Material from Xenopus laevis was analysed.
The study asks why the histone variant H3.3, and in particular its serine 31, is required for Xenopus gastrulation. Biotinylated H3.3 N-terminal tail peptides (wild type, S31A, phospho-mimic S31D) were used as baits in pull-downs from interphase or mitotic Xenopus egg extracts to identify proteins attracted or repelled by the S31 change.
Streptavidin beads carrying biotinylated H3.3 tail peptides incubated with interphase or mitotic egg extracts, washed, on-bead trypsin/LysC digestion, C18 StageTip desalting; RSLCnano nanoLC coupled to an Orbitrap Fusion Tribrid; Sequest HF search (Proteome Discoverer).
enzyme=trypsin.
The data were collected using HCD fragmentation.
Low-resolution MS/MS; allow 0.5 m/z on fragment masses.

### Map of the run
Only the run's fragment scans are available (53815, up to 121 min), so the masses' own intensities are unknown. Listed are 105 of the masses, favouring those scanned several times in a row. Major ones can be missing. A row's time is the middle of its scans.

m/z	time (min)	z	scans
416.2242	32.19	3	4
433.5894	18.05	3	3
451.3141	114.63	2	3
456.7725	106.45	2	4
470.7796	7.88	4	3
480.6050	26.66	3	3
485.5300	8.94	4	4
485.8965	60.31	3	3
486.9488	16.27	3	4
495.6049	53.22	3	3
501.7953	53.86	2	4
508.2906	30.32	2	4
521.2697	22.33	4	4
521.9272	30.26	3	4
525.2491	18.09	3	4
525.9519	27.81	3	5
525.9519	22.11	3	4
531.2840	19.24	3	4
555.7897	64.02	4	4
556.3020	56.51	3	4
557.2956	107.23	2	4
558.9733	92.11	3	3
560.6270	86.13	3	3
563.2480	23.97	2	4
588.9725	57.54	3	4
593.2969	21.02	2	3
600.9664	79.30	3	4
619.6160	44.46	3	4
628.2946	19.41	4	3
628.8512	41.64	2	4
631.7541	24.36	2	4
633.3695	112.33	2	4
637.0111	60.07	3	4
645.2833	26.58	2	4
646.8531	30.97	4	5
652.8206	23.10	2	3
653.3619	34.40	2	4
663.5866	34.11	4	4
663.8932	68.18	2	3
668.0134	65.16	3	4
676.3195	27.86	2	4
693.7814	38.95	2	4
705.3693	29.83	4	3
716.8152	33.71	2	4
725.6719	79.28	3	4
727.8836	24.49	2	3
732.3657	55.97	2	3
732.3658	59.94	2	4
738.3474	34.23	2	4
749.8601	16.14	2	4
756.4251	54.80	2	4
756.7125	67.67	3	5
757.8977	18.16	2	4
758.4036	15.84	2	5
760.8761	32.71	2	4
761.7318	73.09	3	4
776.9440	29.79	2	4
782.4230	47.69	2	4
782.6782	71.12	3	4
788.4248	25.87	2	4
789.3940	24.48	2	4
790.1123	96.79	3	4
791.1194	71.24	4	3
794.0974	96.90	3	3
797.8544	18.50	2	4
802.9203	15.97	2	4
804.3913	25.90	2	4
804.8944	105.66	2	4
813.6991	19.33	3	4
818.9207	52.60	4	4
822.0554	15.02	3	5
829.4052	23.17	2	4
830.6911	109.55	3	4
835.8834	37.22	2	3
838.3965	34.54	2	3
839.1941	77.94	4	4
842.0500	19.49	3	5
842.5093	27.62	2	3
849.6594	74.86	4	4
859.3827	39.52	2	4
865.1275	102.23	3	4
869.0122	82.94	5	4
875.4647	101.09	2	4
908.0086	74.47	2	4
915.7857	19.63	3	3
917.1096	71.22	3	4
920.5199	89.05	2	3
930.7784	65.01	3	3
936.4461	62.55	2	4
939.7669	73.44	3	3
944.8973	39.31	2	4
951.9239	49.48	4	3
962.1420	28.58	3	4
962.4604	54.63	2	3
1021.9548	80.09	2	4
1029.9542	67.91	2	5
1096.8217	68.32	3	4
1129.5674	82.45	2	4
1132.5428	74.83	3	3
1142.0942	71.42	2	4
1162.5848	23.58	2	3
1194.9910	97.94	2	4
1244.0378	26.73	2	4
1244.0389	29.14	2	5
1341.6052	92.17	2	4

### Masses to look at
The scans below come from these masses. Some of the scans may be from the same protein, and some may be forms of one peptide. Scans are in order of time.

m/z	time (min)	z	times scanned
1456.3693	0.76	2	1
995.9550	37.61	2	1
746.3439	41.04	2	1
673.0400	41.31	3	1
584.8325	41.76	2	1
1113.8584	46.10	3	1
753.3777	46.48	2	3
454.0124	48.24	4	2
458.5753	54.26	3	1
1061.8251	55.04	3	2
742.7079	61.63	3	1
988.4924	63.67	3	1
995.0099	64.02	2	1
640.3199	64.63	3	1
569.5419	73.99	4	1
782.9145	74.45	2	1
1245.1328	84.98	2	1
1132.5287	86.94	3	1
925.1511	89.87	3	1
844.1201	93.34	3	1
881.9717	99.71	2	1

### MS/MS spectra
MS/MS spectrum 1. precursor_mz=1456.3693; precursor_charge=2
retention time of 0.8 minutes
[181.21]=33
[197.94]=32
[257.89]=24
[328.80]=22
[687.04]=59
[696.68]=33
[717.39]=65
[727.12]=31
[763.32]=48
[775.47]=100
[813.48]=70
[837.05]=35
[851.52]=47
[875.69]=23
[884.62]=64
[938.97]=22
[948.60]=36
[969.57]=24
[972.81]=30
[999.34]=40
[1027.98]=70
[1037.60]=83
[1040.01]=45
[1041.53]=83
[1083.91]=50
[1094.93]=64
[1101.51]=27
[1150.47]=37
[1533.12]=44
Likeliest peptide: unidentified

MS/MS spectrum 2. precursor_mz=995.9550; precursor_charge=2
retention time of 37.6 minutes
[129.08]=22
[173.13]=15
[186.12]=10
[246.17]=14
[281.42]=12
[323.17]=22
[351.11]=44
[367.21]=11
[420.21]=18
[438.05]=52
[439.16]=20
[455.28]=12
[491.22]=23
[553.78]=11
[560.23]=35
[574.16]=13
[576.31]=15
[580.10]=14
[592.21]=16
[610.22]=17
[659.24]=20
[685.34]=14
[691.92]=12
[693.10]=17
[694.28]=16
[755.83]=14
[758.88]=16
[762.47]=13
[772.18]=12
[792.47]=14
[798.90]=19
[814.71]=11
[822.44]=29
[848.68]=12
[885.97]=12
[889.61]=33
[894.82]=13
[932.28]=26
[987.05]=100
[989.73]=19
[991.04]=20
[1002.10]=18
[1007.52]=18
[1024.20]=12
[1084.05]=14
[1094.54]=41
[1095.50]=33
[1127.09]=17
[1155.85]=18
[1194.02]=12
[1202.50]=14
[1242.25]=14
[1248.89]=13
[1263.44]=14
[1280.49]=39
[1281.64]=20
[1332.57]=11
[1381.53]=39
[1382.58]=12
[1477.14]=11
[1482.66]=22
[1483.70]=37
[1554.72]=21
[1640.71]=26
Likeliest peptide: none found

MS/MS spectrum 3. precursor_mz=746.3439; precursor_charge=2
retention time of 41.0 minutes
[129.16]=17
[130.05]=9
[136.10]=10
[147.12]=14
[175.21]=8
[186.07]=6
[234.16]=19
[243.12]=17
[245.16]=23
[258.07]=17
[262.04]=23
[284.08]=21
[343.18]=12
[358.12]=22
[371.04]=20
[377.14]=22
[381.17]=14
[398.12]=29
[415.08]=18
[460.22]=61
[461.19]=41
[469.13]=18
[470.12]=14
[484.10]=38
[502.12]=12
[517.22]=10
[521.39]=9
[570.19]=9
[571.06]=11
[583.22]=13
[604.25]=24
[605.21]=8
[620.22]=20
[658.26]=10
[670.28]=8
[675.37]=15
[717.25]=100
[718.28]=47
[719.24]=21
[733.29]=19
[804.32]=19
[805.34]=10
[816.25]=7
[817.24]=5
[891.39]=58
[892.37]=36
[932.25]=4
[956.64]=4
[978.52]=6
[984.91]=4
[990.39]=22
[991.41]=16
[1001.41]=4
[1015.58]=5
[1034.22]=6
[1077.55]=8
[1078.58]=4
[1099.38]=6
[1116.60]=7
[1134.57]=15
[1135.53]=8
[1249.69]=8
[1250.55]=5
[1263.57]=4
Likeliest peptide: [+42.0106]-AEDGSVSAESLQEK
Certainty: 99%
Source protein: BolA family member 2 L homeolog (bola2.L, Q6GN90)
Assignments: 147.12 [y(1)+]; 243.12 [b(2)+]; 258.07 [y(2)-H2O+]; 358.12 [b(3)+]; 415.08 [b(4)+]; 484.10 [b(5)-H2O+]; 502.12 [b(5)+]; 517.22 [y(4)+]; 583.22 [b(6)-H2O+]; 604.25 [y(5)+]; 605.21 [y(5)+ 13C]; 670.28 [b(7)-H2O+]; 733.29 [y(6)+]; 804.32 [y(7)+]; 805.34 [y(7)+ 13C]; 891.39 [y(8)+]; 892.37 [y(8)+ 13C]; 990.39 [y(9)+]; 991.41 [y(9)+ 13C]; 1077.55 [y(10)+]; 1078.58 [y(10)+ 13C]; 1116.60 [y(11)-H2O+]; 1134.57 [y(11)+]; 1135.53 [y(11)+ 13C]

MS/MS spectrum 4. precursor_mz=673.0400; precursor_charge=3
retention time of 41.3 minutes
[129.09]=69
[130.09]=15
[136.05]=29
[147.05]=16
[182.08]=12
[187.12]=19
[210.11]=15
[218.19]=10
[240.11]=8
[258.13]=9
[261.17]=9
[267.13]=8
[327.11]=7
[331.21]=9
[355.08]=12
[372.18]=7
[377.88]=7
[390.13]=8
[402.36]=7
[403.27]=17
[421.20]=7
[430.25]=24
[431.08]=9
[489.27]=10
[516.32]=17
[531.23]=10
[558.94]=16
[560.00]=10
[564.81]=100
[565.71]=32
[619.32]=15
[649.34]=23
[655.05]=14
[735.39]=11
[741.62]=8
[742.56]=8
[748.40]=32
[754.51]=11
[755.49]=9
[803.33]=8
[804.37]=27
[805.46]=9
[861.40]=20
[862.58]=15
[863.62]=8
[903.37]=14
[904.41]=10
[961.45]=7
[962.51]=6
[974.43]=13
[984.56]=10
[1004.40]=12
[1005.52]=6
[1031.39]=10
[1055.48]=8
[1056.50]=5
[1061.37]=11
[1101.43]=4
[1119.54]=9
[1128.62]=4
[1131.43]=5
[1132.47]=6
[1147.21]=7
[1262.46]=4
Likeliest peptide: YKELGEKLADDPNIVIAK picked at isotope +1
Certainty: 99%
Source protein: Protein disulfide-isomerase (pdia3.L, A0A974DDA7)
Assignments: 129.09 [y(1)-H2O+]; 136.05 [Imm-Y]; 147.05 [y(1)+]; 218.19 [y(2)+]; 331.21 [y(3)+]; 377.88 [y(7)++]; 403.27 [b(3)-H2O+]; 421.20 [b(3)+]; 430.25 [y(4)+]; 431.08 [y(4)+ 13C]; 516.32 [b(4)-H2O+]; 649.34 [y(12)++]; 754.51 [y(7)+]; 961.45 [b(8)+]; 984.56 [y(9)+]; 1055.48 [y(10)+]; 1056.50 [y(10)+ 13C]; 1262.46 [b(11)+]

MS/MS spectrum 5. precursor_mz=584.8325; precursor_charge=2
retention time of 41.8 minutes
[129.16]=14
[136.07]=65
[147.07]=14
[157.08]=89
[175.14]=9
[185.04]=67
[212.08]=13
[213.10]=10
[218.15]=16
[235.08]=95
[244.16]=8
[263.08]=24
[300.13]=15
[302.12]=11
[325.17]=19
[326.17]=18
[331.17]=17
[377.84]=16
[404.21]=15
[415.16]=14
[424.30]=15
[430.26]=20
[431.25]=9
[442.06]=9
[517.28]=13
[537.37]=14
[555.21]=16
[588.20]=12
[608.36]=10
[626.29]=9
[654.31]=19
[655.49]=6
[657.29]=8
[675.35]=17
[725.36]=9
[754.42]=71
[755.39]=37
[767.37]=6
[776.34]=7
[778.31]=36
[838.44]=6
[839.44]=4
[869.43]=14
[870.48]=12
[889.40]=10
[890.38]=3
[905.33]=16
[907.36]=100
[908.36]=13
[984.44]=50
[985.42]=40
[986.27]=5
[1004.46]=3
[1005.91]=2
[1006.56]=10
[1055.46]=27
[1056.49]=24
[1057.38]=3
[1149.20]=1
Likeliest peptide: LADDPNIVIAK
Certainty: 99%
Source protein: Protein disulfide-isomerase (pdia3.L, A0A974DDA7)
Assignments: 147.07 [y(1)+]; 157.08 [a(2)+]; 185.04 [b(2)+]; 218.15 [y(2)+]; 300.13 [b(3)+]; 331.17 [y(3)+]; 377.84 [y(7)++]; 415.16 [b(4)+]; 430.26 [y(4)+]; 626.29 [b(6)+]; 657.29 [y(6)+]; 754.42 [y(7)+]; 755.39 [y(7)+ 13C]; 838.44 [b(8)+]; 839.44 [b(8)+ 13C]; 869.43 [y(8)+]; 984.44 [y(9)+]; 985.42 [y(9)+ 13C]; 1004.46 [b(10)-H2O+]; 1055.46 [y(10)+]

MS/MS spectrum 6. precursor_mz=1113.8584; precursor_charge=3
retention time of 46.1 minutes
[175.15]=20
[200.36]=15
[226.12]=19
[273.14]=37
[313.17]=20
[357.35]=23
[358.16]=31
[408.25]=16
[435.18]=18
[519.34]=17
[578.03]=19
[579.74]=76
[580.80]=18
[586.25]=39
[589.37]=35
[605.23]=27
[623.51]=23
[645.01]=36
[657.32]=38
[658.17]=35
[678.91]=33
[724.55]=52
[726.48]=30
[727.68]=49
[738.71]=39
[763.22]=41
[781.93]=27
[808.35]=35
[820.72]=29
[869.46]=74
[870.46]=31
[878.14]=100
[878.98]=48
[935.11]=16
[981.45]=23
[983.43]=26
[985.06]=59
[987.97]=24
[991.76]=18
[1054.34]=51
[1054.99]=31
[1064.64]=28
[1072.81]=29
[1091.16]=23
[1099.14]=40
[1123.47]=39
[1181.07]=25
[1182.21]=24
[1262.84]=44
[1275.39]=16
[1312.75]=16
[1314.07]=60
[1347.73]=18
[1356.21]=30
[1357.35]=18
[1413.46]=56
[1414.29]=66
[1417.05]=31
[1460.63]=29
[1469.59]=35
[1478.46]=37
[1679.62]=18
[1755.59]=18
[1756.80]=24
Likeliest peptide: ASNLENSTYDLYTIPKDTDSQNPDAPEGKR
Certainty: 99%
Source protein: Coatomer subunit alpha (copa.L, A0A8J0TIC5)
Assignments: 175.15 [y(1)+]; 273.14 [b(3)+]; 435.18 [y(8)++]; 586.25 [y(5)+]; 623.51 [y(17)+++]; 657.32 [y(6)+]; 869.46 [y(8)+]; 870.46 [y(8)+ 13C]; 878.14 [y(16)++]; 983.43 [y(9)+]; 985.06 [y(18)++]; 1123.47 [y(20)++]; 1181.07 [y(21)++]; 1312.75 [y(23)++]; 1356.21 [y(24)++]; 1413.46 [y(25)++]

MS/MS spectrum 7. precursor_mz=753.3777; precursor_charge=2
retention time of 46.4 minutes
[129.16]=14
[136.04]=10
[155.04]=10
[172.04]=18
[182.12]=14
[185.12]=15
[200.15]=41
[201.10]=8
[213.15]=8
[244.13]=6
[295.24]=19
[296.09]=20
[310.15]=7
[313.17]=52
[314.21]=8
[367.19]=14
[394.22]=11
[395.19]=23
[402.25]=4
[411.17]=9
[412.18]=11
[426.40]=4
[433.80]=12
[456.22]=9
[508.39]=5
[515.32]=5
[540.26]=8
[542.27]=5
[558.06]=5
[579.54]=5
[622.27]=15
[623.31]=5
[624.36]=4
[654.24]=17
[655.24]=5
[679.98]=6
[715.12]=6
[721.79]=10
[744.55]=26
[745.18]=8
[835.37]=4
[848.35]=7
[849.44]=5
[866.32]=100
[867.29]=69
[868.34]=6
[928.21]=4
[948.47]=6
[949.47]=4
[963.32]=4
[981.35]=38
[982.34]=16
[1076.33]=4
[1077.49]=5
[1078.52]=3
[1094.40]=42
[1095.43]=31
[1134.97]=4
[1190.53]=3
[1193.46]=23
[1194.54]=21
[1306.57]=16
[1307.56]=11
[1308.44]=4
Likeliest peptide: QALVLDPDNETYK
Certainty: 99%
Source protein: Small glutamine-rich tetratricopeptide repeat-containing protein alpha (XELAEV_18006214mg, A0A974E075)
Assignments: 136.04 [Imm-Y]; 172.04 [a(2)+]; 182.12 [b(2)-H2O+]; 200.15 [b(2)+]; 295.24 [b(3)-H2O+]; 296.09 [b(3)-NH3+]; 310.15 [y(2)+]; 313.17 [b(3)+]; 394.22 [b(4)-H2O+]; 395.19 [b(4)-NH3+]; 411.17 [y(3)+]; 412.18 [b(4)+]; 433.80 [y(7)++]; 508.39 [b(5)-NH3+]; 540.26 [y(4)+]; 622.27 [b(6)-H2O+]; 654.24 [y(5)+]; 655.24 [y(5)+ 13C]; 744.55 [prec-H2O++]; 835.37 [b(8)-NH3+]; 848.35 [y(7)-H2O+]; 849.44 [y(7)-H2O+ 13C]; 866.32 [y(7)+]; 867.29 [y(7)+ 13C]; 948.47 [b(9)-H2O+]; 963.32 [y(8)-H2O+]; 981.35 [y(8)+]; 982.34 [y(8)+ 13C]; 1076.33 [y(9)-H2O+]; 1094.40 [y(9)+]; 1193.46 [y(10)+]; 1194.54 [y(10)+ 13C]; 1306.57 [y(11)+]; 1307.56 [y(11)+ 13C]

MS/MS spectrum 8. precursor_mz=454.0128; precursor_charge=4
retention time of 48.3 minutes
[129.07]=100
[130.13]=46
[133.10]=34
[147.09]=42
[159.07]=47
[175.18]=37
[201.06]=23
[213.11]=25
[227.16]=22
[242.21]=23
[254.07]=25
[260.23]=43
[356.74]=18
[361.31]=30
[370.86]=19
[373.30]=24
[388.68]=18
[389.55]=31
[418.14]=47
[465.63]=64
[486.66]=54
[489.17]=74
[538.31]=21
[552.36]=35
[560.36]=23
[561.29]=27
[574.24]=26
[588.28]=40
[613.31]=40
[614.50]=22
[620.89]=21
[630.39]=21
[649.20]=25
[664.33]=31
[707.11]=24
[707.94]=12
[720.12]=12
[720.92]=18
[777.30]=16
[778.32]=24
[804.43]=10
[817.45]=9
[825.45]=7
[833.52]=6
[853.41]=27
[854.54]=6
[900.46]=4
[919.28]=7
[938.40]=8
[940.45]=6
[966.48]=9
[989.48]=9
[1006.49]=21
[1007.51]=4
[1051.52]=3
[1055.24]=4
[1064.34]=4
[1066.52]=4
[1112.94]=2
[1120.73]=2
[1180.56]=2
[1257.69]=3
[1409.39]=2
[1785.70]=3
Likeliest peptide: NRFAVLDRMHSILIK
Certainty: 99%
Source protein: Coatomer subunit alpha (copa.L, A0A8J0TIC5)
Assignments: 129.07 [y(1)-H2O+]; 147.09 [y(1)+]; 242.21 [y(2)-H2O+]; 254.07 [b(2)-NH3+]; 260.23 [y(2)+]; 373.30 [y(3)+]; 418.14 [b(3)+]; 486.66 [b(8)++]; 489.17 [b(4)+]; 552.36 [b(9)++]; 560.36 [a(5)+]; 588.28 [b(5)+]; 613.31 [y(10)++]; 620.89 [b(10)++]; 664.33 [b(11)++]; 720.92 [b(12)++]; 777.30 [b(13)++]

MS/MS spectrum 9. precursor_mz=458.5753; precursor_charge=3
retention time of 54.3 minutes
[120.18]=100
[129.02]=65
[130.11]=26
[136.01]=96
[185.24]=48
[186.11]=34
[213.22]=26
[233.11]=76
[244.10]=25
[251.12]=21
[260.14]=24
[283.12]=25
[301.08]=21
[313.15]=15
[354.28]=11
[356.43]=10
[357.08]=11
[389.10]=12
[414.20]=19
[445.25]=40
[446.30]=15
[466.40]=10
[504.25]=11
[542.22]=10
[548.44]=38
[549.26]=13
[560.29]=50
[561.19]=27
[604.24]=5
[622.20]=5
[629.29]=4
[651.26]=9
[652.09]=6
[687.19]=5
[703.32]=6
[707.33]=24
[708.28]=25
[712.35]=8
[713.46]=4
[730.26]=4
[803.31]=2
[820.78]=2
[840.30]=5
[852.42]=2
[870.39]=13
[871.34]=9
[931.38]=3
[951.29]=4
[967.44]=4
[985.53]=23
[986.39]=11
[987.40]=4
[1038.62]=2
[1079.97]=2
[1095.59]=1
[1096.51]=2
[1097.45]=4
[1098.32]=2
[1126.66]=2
Likeliest peptide: FLQDYFDGKLK
Certainty: 99%
Source protein: Protein disulfide-isomerase (pdia3.L, A0A974DDA7)
Assignments: 120.18 [Imm-F]; 129.02 [y(1)-H2O+]; 136.01 [Imm-Y]; 233.11 [a(2)+]; 260.14 [y(2)+]; 354.28 [y(6)++]; 389.10 [b(3)+]; 445.25 [y(4)+]; 446.30 [y(4)+ 13C]; 504.25 [b(4)+]; 560.29 [y(5)+]; 707.33 [y(6)+]; 852.42 [y(7)-H2O+]; 870.39 [y(7)+]; 871.34 [y(7)+ 13C]; 967.44 [y(8)-H2O+]; 985.53 [y(8)+]; 1097.45 [b(9)-NH3+]; 1098.32 [b(9)-NH3+ 13C]

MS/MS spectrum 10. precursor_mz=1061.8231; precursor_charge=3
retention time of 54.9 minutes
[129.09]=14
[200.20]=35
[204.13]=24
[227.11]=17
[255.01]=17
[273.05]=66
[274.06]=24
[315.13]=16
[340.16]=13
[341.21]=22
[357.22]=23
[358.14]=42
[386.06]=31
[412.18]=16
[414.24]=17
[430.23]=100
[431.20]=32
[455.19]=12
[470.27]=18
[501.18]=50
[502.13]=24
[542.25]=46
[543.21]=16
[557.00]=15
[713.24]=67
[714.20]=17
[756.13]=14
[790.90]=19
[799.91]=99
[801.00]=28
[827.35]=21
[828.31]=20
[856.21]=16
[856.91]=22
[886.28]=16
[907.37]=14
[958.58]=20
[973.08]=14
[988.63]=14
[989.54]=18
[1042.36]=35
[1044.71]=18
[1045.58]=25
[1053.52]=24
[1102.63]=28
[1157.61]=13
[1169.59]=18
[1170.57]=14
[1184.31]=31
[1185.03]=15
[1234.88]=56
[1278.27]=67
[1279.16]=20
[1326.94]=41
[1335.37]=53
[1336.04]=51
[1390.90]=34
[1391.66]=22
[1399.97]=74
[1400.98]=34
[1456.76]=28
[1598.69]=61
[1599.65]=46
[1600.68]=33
Compared with scan 6, this peptide measures about 156.11 Da lighter. Recurring here: scan 6's b(3)+. Shifted by that mass, divided by the ion's charge: scan 6's y(5)+ to 430.23 (y(4)+ here), y(6)+ to 501.18 (y(5)+ here), y(8)+ to 713.24 (y(7)+ here), y(8)++ to 357.22 (y(7)++ here), y(9)+ to 827.35 (y(8)+ here).
Likeliest peptide: ASNLENSTYDLYTIPKDTDSQNPDAPEGK
Certainty: 99%
Source protein: Coatomer subunit alpha (copa.L, A0A8J0TIC5)
Assignments: 129.09 [y(1)-H2O+]; 204.13 [y(2)+]; 255.01 [b(3)-H2O+]; 273.05 [b(3)+]; 315.13 [y(3)-H2O+ or b(6)++]; 357.22 [y(7)++]; 358.14 [a(4)+]; 386.06 [b(4)+]; 412.18 [y(4)-H2O+]; 414.24 [y(8)++]; 430.23 [y(4)+]; 431.20 [y(4)+ 13C]; 501.18 [y(5)+]; 713.24 [y(7)+]; 714.20 [y(7)+ 13C]; 790.90 [y(15)-H2O++]; 799.91 [y(15)++]; 827.35 [y(8)+]; 856.21 [y(16)++]; 907.37 [y(17)++]; 988.63 [y(18)++]; 1042.36 [y(10)+]; 1102.63 [y(20)++]; 1184.31 [y(21)++]; 1234.88 [y(22)++]; 1278.27 [y(23)++]; 1335.37 [y(24)++]; 1399.97 [y(25)++]; 1598.69 [y(15)+]; 1599.65 [y(15)+ 13C]

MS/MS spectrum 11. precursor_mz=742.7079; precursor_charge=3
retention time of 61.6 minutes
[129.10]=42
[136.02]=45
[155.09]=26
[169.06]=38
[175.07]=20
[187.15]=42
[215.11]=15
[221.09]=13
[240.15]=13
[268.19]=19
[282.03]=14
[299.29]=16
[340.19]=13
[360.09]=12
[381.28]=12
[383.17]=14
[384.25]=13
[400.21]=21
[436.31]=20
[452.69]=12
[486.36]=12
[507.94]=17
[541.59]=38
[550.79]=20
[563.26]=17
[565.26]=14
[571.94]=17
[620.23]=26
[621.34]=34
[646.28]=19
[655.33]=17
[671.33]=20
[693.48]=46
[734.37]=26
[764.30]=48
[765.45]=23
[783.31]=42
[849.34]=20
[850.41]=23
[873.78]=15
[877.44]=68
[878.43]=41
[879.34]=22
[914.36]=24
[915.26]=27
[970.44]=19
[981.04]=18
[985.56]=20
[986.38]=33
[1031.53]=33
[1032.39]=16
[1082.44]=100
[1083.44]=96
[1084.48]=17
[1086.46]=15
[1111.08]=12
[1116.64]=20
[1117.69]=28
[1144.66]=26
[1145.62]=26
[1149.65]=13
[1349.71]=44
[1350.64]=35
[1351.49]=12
Likeliest peptide: GRSTYQALPGLPAMYGYPQR
Certainty: 99%
Source protein: Coatomer subunit alpha (copa.L, A0A8J0TIC5)
Assignments: 136.02 [Imm-Y]; 175.07 [y(1)+]; 383.17 [y(3)-NH3+ or b(7)++]; 400.21 [y(3)+]; 563.26 [y(4)+]; 565.26 [b(5)+]; 620.23 [y(5)+]; 621.34 [b(12)++]; 764.30 [b(7)+]; 765.45 [b(7)+ 13C]; 783.31 [y(6)+]; 877.44 [b(8)+]; 878.43 [b(8)+ 13C]; 914.36 [y(7)+]; 985.56 [y(8)+]; 1031.53 [b(10)+]; 1032.39 [b(10)+ 13C]; 1082.44 [y(9)+]; 1144.66 [b(11)+]; 1349.71 [y(12)+]; 1350.64 [y(12)+ 13C]

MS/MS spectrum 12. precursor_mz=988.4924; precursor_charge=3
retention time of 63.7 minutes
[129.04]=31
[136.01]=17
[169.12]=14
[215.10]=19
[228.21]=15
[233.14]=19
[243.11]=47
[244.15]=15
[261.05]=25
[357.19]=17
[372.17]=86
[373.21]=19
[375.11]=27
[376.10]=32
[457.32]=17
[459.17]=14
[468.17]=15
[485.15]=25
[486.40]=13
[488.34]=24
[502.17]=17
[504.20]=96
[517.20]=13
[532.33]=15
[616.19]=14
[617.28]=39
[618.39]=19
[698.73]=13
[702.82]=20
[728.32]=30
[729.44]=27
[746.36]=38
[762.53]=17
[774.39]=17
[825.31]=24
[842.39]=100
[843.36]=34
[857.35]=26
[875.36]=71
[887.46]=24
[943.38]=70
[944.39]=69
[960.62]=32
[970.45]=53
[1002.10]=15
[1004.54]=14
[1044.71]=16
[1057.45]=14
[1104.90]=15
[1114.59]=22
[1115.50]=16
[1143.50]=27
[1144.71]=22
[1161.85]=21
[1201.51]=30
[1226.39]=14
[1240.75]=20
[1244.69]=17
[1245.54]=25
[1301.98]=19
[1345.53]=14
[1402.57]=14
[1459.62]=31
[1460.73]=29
Likeliest peptide: IMQTYHINISGSNPYTSITPQEINNK
Certainty: 99%
Source protein: Uncharacterized protein LOC431885 isoform X1 (actn1.S, A0A8J0TMH9)
Assignments: 129.04 [y(1)-H2O+]; 136.01 [Imm-Y]; 243.11 [y(2)-H2O+]; 261.05 [y(2)+]; 357.19 [y(3)-H2O+]; 375.11 [y(3)+]; 488.34 [y(4)+]; 617.28 [y(5)+]; 618.39 [y(5)+ 13C]; 728.32 [y(6)-NH3+]; 774.39 [b(6)+]; 825.31 [y(7)-NH3+]; 842.39 [y(7)+]; 843.36 [y(7)+ 13C]; 887.46 [b(7)+]; 943.38 [y(8)+]; 1002.10 [b(18)-H2O++]; 1114.59 [b(9)+]; 1115.50 [b(9)+ 13C]; 1143.50 [y(10)+]; 1201.51 [b(10)+]; 1244.69 [y(11)+]; 1245.54 [y(22)++]; 1345.53 [b(12)+]; 1459.62 [b(13)+]; 1460.73 [b(13)+ 13C]

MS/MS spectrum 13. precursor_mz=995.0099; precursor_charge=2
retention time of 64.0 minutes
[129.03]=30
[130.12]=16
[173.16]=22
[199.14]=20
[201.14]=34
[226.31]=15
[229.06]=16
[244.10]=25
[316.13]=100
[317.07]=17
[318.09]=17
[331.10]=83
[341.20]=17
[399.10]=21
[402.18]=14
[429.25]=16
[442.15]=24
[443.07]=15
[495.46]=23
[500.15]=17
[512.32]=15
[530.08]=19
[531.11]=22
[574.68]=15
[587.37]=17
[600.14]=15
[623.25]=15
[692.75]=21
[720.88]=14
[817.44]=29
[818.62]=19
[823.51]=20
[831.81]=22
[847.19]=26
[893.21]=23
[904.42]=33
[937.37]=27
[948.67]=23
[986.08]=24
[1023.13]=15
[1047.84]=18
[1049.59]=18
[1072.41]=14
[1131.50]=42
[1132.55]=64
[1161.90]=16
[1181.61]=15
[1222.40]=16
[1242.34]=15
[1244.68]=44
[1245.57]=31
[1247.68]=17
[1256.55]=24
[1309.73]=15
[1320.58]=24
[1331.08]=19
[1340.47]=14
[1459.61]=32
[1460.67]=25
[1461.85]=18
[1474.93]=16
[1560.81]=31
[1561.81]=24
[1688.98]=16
Likeliest peptide: SLDITSQLNLSTEQQPSK
Certainty: 99%
Source protein: SCY1-like protein 2 isoform X1 (scyl2.L, A0A8J1MK90)
Assignments: 129.03 [y(1)-H2O+]; 173.16 [a(2)+]; 201.14 [b(2)+]; 316.13 [b(3)+]; 331.10 [y(3)+]; 429.25 [b(4)+]; 442.15 [y(4)-NH3+]; 512.32 [b(5)-H2O+]; 587.37 [y(5)+]; 817.44 [y(7)+]; 818.62 [y(7)+ 13C]; 904.42 [y(8)+]; 986.08 [prec-H2O++]; 1131.50 [y(10)+]; 1244.68 [y(11)+]; 1245.57 [y(11)+ 13C]; 1256.55 [b(12)-NH3+]; 1459.61 [y(13)+]; 1460.67 [y(13)+ 13C]; 1560.81 [y(14)+]; 1561.81 [y(14)+ 13C]

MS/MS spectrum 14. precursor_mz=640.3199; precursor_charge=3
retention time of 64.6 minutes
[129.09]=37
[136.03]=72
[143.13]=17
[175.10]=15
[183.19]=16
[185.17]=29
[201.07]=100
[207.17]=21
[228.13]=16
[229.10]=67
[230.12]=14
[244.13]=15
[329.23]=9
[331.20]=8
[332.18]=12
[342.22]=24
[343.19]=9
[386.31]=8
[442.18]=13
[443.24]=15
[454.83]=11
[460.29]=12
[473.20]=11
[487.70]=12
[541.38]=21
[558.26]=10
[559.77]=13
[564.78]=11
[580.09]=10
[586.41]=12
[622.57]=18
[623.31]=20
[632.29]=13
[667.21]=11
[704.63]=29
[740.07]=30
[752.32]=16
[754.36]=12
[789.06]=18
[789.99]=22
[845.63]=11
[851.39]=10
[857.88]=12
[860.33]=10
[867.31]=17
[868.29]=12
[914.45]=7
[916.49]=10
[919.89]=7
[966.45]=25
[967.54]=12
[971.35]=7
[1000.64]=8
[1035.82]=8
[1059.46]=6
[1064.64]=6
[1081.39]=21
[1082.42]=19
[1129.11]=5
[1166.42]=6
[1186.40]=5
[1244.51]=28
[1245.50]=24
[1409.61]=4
Likeliest peptide: DLLVAYYDVDYEKNAK
Certainty: 99%
Source protein: Protein disulfide-isomerase (pdia3.L, A0A974DDA7)
Assignments: 129.09 [y(1)-H2O+]; 136.03 [Imm-Y]; 201.07 [a(2)+]; 229.10 [b(2)+]; 332.18 [y(3)+]; 342.22 [b(3)+]; 442.18 [y(4)-H2O+]; 443.24 [y(4)-NH3+]; 460.29 [y(4)+]; 541.38 [y(9)++]; 704.63 [y(11)++]; 740.07 [y(12)++]; 752.32 [y(6)+]; 851.39 [b(14)++]; 867.31 [y(7)+]; 966.45 [y(8)+]; 967.54 [y(8)+ 13C]; 1081.39 [y(9)+]; 1244.51 [y(10)+]; 1245.50 [y(10)+ 13C]

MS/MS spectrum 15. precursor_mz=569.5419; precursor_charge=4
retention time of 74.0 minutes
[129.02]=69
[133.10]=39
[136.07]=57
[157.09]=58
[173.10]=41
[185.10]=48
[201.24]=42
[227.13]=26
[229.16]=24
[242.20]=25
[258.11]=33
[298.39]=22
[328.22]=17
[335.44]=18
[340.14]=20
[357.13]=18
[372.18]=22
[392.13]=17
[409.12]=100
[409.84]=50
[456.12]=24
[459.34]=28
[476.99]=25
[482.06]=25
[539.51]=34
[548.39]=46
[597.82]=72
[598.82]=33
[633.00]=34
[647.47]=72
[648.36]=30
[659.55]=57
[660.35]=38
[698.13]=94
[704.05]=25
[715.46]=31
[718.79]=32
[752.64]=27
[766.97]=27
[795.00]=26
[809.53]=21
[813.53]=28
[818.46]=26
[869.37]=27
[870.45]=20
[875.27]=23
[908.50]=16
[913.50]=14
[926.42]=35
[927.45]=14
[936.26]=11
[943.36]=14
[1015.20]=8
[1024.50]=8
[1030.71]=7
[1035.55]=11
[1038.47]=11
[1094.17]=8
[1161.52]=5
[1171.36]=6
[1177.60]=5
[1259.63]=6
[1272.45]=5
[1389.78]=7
Likeliest peptide: SPDQRGDLIVDFDIRFPER
Certainty: 99%
Source protein: J domain-containing protein (XELAEV_18018953mg, A0A974DFX5)
Assignments: 157.09 [a(2)+ or y(1)-H2O+]; 185.10 [b(2)+]; 201.24 [y(3)++]; 548.39 [y(4)+]; 597.82 [y(9)++]; 647.47 [y(10)++]; 659.55 [y(16)+++]; 698.13 [y(17)+++]; 704.05 [y(11)++]; 869.37 [b(8)+]; 870.45 [b(8)+ 13C]; 1177.60 [y(9)-NH3+]; 1389.78 [y(11)-NH3+]

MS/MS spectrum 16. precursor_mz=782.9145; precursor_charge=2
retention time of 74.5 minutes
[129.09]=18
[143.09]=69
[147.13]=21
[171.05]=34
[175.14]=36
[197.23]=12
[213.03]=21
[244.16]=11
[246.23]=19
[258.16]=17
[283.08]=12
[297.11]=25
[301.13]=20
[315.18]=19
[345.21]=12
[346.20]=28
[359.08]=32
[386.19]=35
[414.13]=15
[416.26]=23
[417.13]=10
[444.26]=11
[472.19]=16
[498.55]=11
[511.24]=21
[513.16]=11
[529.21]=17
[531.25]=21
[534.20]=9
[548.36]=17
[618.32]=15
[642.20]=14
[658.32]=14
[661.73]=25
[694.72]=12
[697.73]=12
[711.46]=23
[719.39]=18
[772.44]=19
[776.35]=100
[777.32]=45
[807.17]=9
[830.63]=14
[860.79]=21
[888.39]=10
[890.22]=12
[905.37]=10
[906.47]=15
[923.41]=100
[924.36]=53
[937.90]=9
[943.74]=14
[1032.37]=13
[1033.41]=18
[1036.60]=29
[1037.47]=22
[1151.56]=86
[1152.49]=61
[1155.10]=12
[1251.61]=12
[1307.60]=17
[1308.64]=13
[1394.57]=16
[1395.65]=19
Likeliest peptide: GISGVDLFGTSDAVVK
Certainty: 99%
Source protein: Coatomer subunit alpha (copa.L, A0A8J0TIC5)
Assignments: 129.09 [y(1)-H2O+]; 143.09 [a(2)+]; 147.13 [y(1)+]; 171.05 [b(2)+]; 246.23 [y(2)+]; 258.16 [b(3)+]; 297.11 [b(4)-H2O+]; 315.18 [b(4)+]; 345.21 [y(3)+]; 386.19 [a(5)+]; 414.13 [b(5)+]; 416.26 [y(4)+]; 511.24 [b(6)-H2O+]; 529.21 [b(6)+]; 531.25 [y(5)+]; 618.32 [y(6)+]; 642.20 [b(7)+]; 697.73 [y(14)++]; 719.39 [y(7)+]; 776.35 [y(8)+]; 777.32 [y(8)+ 13C]; 923.41 [y(9)+]; 924.36 [y(9)+ 13C]; 1036.60 [y(10)+]; 1037.47 [y(10)+ 13C]; 1151.56 [y(11)+]; 1152.49 [y(11)+ 13C]; 1307.60 [y(13)+]; 1308.64 [y(13)+ 13C]; 1394.57 [y(14)+]

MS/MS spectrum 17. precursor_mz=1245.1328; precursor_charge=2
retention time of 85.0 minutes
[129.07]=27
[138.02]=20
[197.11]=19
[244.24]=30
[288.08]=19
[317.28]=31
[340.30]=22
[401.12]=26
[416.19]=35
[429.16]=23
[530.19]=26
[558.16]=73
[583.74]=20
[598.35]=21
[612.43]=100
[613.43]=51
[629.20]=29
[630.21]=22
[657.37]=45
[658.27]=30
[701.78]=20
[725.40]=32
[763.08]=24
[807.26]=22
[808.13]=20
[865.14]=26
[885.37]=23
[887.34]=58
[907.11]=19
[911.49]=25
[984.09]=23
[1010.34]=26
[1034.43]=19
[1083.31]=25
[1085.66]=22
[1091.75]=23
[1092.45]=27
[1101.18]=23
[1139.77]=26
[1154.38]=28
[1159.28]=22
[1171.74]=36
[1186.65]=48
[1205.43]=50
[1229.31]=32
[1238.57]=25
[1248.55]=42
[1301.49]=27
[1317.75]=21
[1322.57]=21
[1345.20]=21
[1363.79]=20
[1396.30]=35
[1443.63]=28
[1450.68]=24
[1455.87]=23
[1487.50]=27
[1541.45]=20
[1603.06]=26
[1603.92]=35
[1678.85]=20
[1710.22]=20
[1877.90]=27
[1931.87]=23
Likeliest peptide: SFGHEVTEFGLDASTGELPVVGIK
Certainty: 99%
Source protein: Protein disulfide-isomerase (pdia3.L, A0A974DDA7)
Assignments: 129.07 [y(1)-H2O+]; 317.28 [y(3)+]; 401.12 [a(4)+]; 416.19 [y(4)+]; 429.16 [b(4)+]; 530.19 [a(5)+]; 558.16 [b(5)+]; 612.43 [y(6)+]; 613.43 [y(6)+ 13C]; 629.20 [a(6)+]; 657.37 [b(6)+]; 725.40 [y(7)+]; 887.34 [b(8)+]; 911.49 [y(9)+]; 1034.43 [b(9)+]; 1186.65 [b(11)-H2O+]; 1301.49 [b(12)-H2O+]; 1455.87 [y(15)+]; 1603.06 [y(16)+]; 1877.90 [b(18)+]; 1931.87 [y(19)+]

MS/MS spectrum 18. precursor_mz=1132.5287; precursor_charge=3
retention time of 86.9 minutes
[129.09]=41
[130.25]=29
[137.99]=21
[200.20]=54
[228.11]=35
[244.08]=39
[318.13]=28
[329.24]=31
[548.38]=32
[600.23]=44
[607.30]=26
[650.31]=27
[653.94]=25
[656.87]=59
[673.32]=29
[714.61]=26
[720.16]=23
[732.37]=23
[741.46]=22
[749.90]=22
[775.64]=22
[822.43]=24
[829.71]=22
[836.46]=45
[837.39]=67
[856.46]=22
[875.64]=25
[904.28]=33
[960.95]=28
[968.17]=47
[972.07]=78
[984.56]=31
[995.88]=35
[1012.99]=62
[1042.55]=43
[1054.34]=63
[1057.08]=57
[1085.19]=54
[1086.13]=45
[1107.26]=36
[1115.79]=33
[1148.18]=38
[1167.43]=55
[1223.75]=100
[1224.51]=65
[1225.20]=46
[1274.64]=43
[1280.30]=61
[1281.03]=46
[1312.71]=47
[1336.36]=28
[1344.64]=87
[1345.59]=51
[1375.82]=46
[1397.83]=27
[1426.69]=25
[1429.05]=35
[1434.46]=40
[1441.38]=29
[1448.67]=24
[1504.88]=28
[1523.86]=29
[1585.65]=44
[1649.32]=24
Likeliest peptide: NLTDTYQLNYDMHNPFDICAASYRPIYR picked at isotope +1
Certainty: 70%
Competing matches: NLTDTYQ[+0.9840]LNYDMHNPFDICAASYRPIYR (prob. 20%)
Deamidation and a 13C precursor both add about 1 Da.
Source protein: Coatomer subunit alpha (copa.L, A0A8J0TIC5)
Assignments (top candidate): 200.20 [a(2)+]; 228.11 [b(2)+]; 329.24 [b(3)+]; 548.38 [y(4)+]; 714.61 [y(12)++]; 836.46 [b(7)+ or y(14)++]; 984.56 [b(16)++ or y(24)+++]; 1085.19 [y(18)++]; 1223.75 [y(20)++]; 1280.30 [y(21)++]; 1312.71 [y(11)+]

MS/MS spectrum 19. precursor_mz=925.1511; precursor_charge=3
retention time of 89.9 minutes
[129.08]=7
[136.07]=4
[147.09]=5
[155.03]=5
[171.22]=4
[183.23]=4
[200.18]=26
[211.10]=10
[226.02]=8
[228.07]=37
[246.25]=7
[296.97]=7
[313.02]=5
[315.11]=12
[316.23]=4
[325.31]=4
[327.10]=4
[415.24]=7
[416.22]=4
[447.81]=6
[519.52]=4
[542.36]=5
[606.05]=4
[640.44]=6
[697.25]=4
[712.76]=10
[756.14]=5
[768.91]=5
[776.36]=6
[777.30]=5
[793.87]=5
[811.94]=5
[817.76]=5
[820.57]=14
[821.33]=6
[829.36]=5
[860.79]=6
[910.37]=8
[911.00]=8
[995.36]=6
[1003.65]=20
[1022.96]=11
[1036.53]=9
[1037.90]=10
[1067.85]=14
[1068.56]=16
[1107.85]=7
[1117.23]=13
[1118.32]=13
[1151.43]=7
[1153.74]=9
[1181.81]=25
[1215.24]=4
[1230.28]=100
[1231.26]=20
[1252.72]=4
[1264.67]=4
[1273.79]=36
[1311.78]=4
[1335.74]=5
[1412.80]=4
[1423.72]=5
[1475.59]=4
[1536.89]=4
Compared with scan 16, the neutral mass is about 1208.62 Da heavier. The peaks in common include scan 16's y(1)+, y(2)+, y(8)+, y(10)+ and y(11)+.
Likeliest peptide: NLSPGAVEADVRGISGVDLFGTSDAVVK
Certainty: 99%
Source protein: Coatomer subunit alpha (copa.L, A0A8J0TIC5)
Assignments: 129.08 [y(1)-H2O+]; 147.09 [y(1)+]; 200.18 [a(2)+]; 211.10 [b(2)-NH3+]; 228.07 [b(2)+]; 246.25 [y(2)+]; 315.11 [b(3)+]; 327.10 [y(3)-H2O+]; 712.76 [y(21)+++]; 776.36 [y(8)+]; 811.94 [b(17)++]; 820.57 [y(25)+++]; 910.37 [y(18)++]; 1003.65 [y(20)++]; 1036.53 [y(10)+]; 1067.85 [y(21)++]; 1151.43 [y(11)+]; 1181.81 [y(24)++]; 1215.24 [b(25)++]; 1230.28 [y(25)++]; 1273.79 [y(26)++]

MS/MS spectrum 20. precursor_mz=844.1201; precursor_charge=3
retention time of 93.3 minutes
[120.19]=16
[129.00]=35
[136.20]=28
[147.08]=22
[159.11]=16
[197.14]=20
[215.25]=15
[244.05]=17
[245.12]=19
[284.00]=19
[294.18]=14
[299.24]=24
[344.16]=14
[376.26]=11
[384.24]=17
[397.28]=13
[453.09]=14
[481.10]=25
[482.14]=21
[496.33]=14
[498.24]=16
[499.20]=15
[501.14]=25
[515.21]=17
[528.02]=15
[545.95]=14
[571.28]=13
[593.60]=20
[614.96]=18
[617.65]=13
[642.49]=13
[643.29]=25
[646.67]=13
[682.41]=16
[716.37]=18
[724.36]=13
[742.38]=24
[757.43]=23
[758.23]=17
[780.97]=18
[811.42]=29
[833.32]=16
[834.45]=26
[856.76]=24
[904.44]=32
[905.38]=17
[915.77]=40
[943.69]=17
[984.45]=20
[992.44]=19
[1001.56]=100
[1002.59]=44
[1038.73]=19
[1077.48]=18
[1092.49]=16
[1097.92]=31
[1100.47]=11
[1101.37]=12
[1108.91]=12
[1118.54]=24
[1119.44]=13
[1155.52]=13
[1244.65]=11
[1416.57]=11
Likeliest peptide: ITFPKEGDETPSNIPADIVFVLK
Certainty: 99%
Source protein: J domain-containing protein (XELAEV_18018953mg, A0A974DFX5)
Assignments: 120.19 [Imm-F]; 129.00 [y(1)-H2O+]; 147.08 [y(1)+]; 197.14 [b(2)-H2O+]; 215.25 [b(2)+]; 294.18 [b(5)++]; 344.16 [b(3)-H2O+]; 614.96 [y(11)++]; 716.37 [b(6)+]; 757.43 [y(14)++]; 833.32 [y(7)+]; 904.44 [y(8)+]; 905.38 [y(8)+ 13C]; 984.45 [y(9)-NH3+]; 1001.56 [y(9)+]; 1002.59 [y(9)+ 13C]; 1077.48 [b(20)-H2O++]; 1100.47 [b(10)-H2O+]; 1118.54 [b(10)+]; 1119.44 [b(10)+ 13C]; 1416.57 [b(13)+]

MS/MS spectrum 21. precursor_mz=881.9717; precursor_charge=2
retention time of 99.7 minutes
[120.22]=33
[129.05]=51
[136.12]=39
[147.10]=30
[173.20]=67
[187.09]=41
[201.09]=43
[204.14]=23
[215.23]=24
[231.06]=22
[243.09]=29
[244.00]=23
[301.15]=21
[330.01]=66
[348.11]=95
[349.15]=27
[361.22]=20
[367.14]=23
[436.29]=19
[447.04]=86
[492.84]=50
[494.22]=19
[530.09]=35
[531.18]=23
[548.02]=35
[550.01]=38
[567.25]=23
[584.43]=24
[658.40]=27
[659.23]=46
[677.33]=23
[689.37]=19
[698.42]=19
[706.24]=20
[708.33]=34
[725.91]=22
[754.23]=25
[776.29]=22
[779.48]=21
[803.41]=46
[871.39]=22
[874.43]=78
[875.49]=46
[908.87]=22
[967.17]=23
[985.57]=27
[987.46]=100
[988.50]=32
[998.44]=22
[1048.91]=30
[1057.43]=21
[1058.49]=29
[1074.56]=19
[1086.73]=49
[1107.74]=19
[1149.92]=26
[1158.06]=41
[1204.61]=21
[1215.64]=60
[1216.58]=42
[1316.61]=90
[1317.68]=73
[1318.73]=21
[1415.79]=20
Likeliest peptide: [+42.0106]-ASFVTEVLANSGRLEK
Certainty: 99%
Source protein: Centromere/kinetochore protein zw10 homolog (zw10.S, A8WH38)
Assignments: 120.22 [Imm-F]; 129.05 [y(1)-H2O+]; 147.10 [y(1)+]; 173.20 [a(2)+]; 201.09 [b(2)+]; 330.01 [b(3)-H2O+]; 348.11 [b(3)+]; 447.04 [b(4)+]; 494.22 [y(9)++]; 530.09 [b(5)-H2O+]; 548.02 [b(5)+]; 584.43 [y(5)-H2O+]; 659.23 [b(6)-H2O+ or y(12)++]; 677.33 [b(6)+]; 689.37 [y(6)+]; 708.33 [y(13)++]; 776.29 [b(7)+]; 803.41 [y(7)+]; 871.39 [b(8)-H2O+]; 874.43 [y(8)+]; 875.49 [y(8)+ 13C]; 987.46 [y(9)+]; 988.50 [y(9)+ 13C]; 1057.43 [b(10)-NH3+]; 1074.56 [b(10)+]; 1086.73 [y(10)+]; 1215.64 [y(11)+]; 1216.58 [y(11)+ 13C]; 1316.61 [y(12)+]; 1317.68 [y(12)+ 13C]; 1415.79 [y(13)+]

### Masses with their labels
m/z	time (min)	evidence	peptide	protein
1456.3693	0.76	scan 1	unlabelled	-
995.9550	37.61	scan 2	unlabelled	-
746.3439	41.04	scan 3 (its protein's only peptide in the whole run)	[+42.0106]-AEDGSVSAESLQEK	bola2.L (rests on one peptide)
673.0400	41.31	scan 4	YKELGEKLADDPNIVIAK picked at isotope +1	pdia3.L
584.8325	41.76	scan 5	LADDPNIVIAK	pdia3.L
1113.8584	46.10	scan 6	ASNLENSTYDLYTIPKDTDSQNPDAPEGKR	copa.L
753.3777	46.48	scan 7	QALVLDPDNETYK	Small glutamine-rich tetratricopeptide repeat-containing protein alpha (A0A974E075)
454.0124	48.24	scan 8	NRFAVLDRMHSILIK	copa.L
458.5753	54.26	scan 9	FLQDYFDGKLK	pdia3.L
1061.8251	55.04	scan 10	ASNLENSTYDLYTIPKDTDSQNPDAPEGK	copa.L
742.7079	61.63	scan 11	GRSTYQALPGLPAMYGYPQR	copa.L
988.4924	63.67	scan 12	IMQTYHINISGSNPYTSITPQEINNK	actn1.S
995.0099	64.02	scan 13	SLDITSQLNLSTEQQPSK	scyl2.L
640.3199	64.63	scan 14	DLLVAYYDVDYEKNAK	pdia3.L
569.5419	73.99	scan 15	SPDQRGDLIVDFDIRFPER	J domain-containing protein (A0A974DFX5)
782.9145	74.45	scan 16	GISGVDLFGTSDAVVK	copa.L
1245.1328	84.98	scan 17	SFGHEVTEFGLDASTGELPVVGIK	pdia3.L
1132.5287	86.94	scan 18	NLTDTYQLNYDMHNPFDICAASYRPIYR picked at isotope +1 (uncertain)	copa.L
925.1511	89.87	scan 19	NLSPGAVEADVRGISGVDLFGTSDAVVK	copa.L
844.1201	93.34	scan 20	ITFPKEGDETPSNIPADIVFVLK	J domain-containing protein (A0A974DFX5)
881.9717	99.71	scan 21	[+42.0106]-ASFVTEVLANSGRLEK	zw10.S

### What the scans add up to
- Scans 4, 5, 9, 14 and 17: 5 peptides of Protein disulfide-isomerase (pdia3.L, A0A974DDA7). These scans cover residues 255-270, 302-325, 348-358 and 412-429 of its 500 residues.
- Scans 6, 8, 10, 11, 16, 18 and 19: 7 peptides of Coatomer subunit alpha (copa.L, A0A8J0TIC5). These scans cover residues 171-198, 399-428, 440-454, 982-1001 and 1167-1194 of its 1240 residues.
- Scans 15 and 20: 2 peptides of J domain-containing protein (XELAEV_18018953mg, A0A974DFX5). These scans cover residues 225-247 and 314-332 of its 347 residues.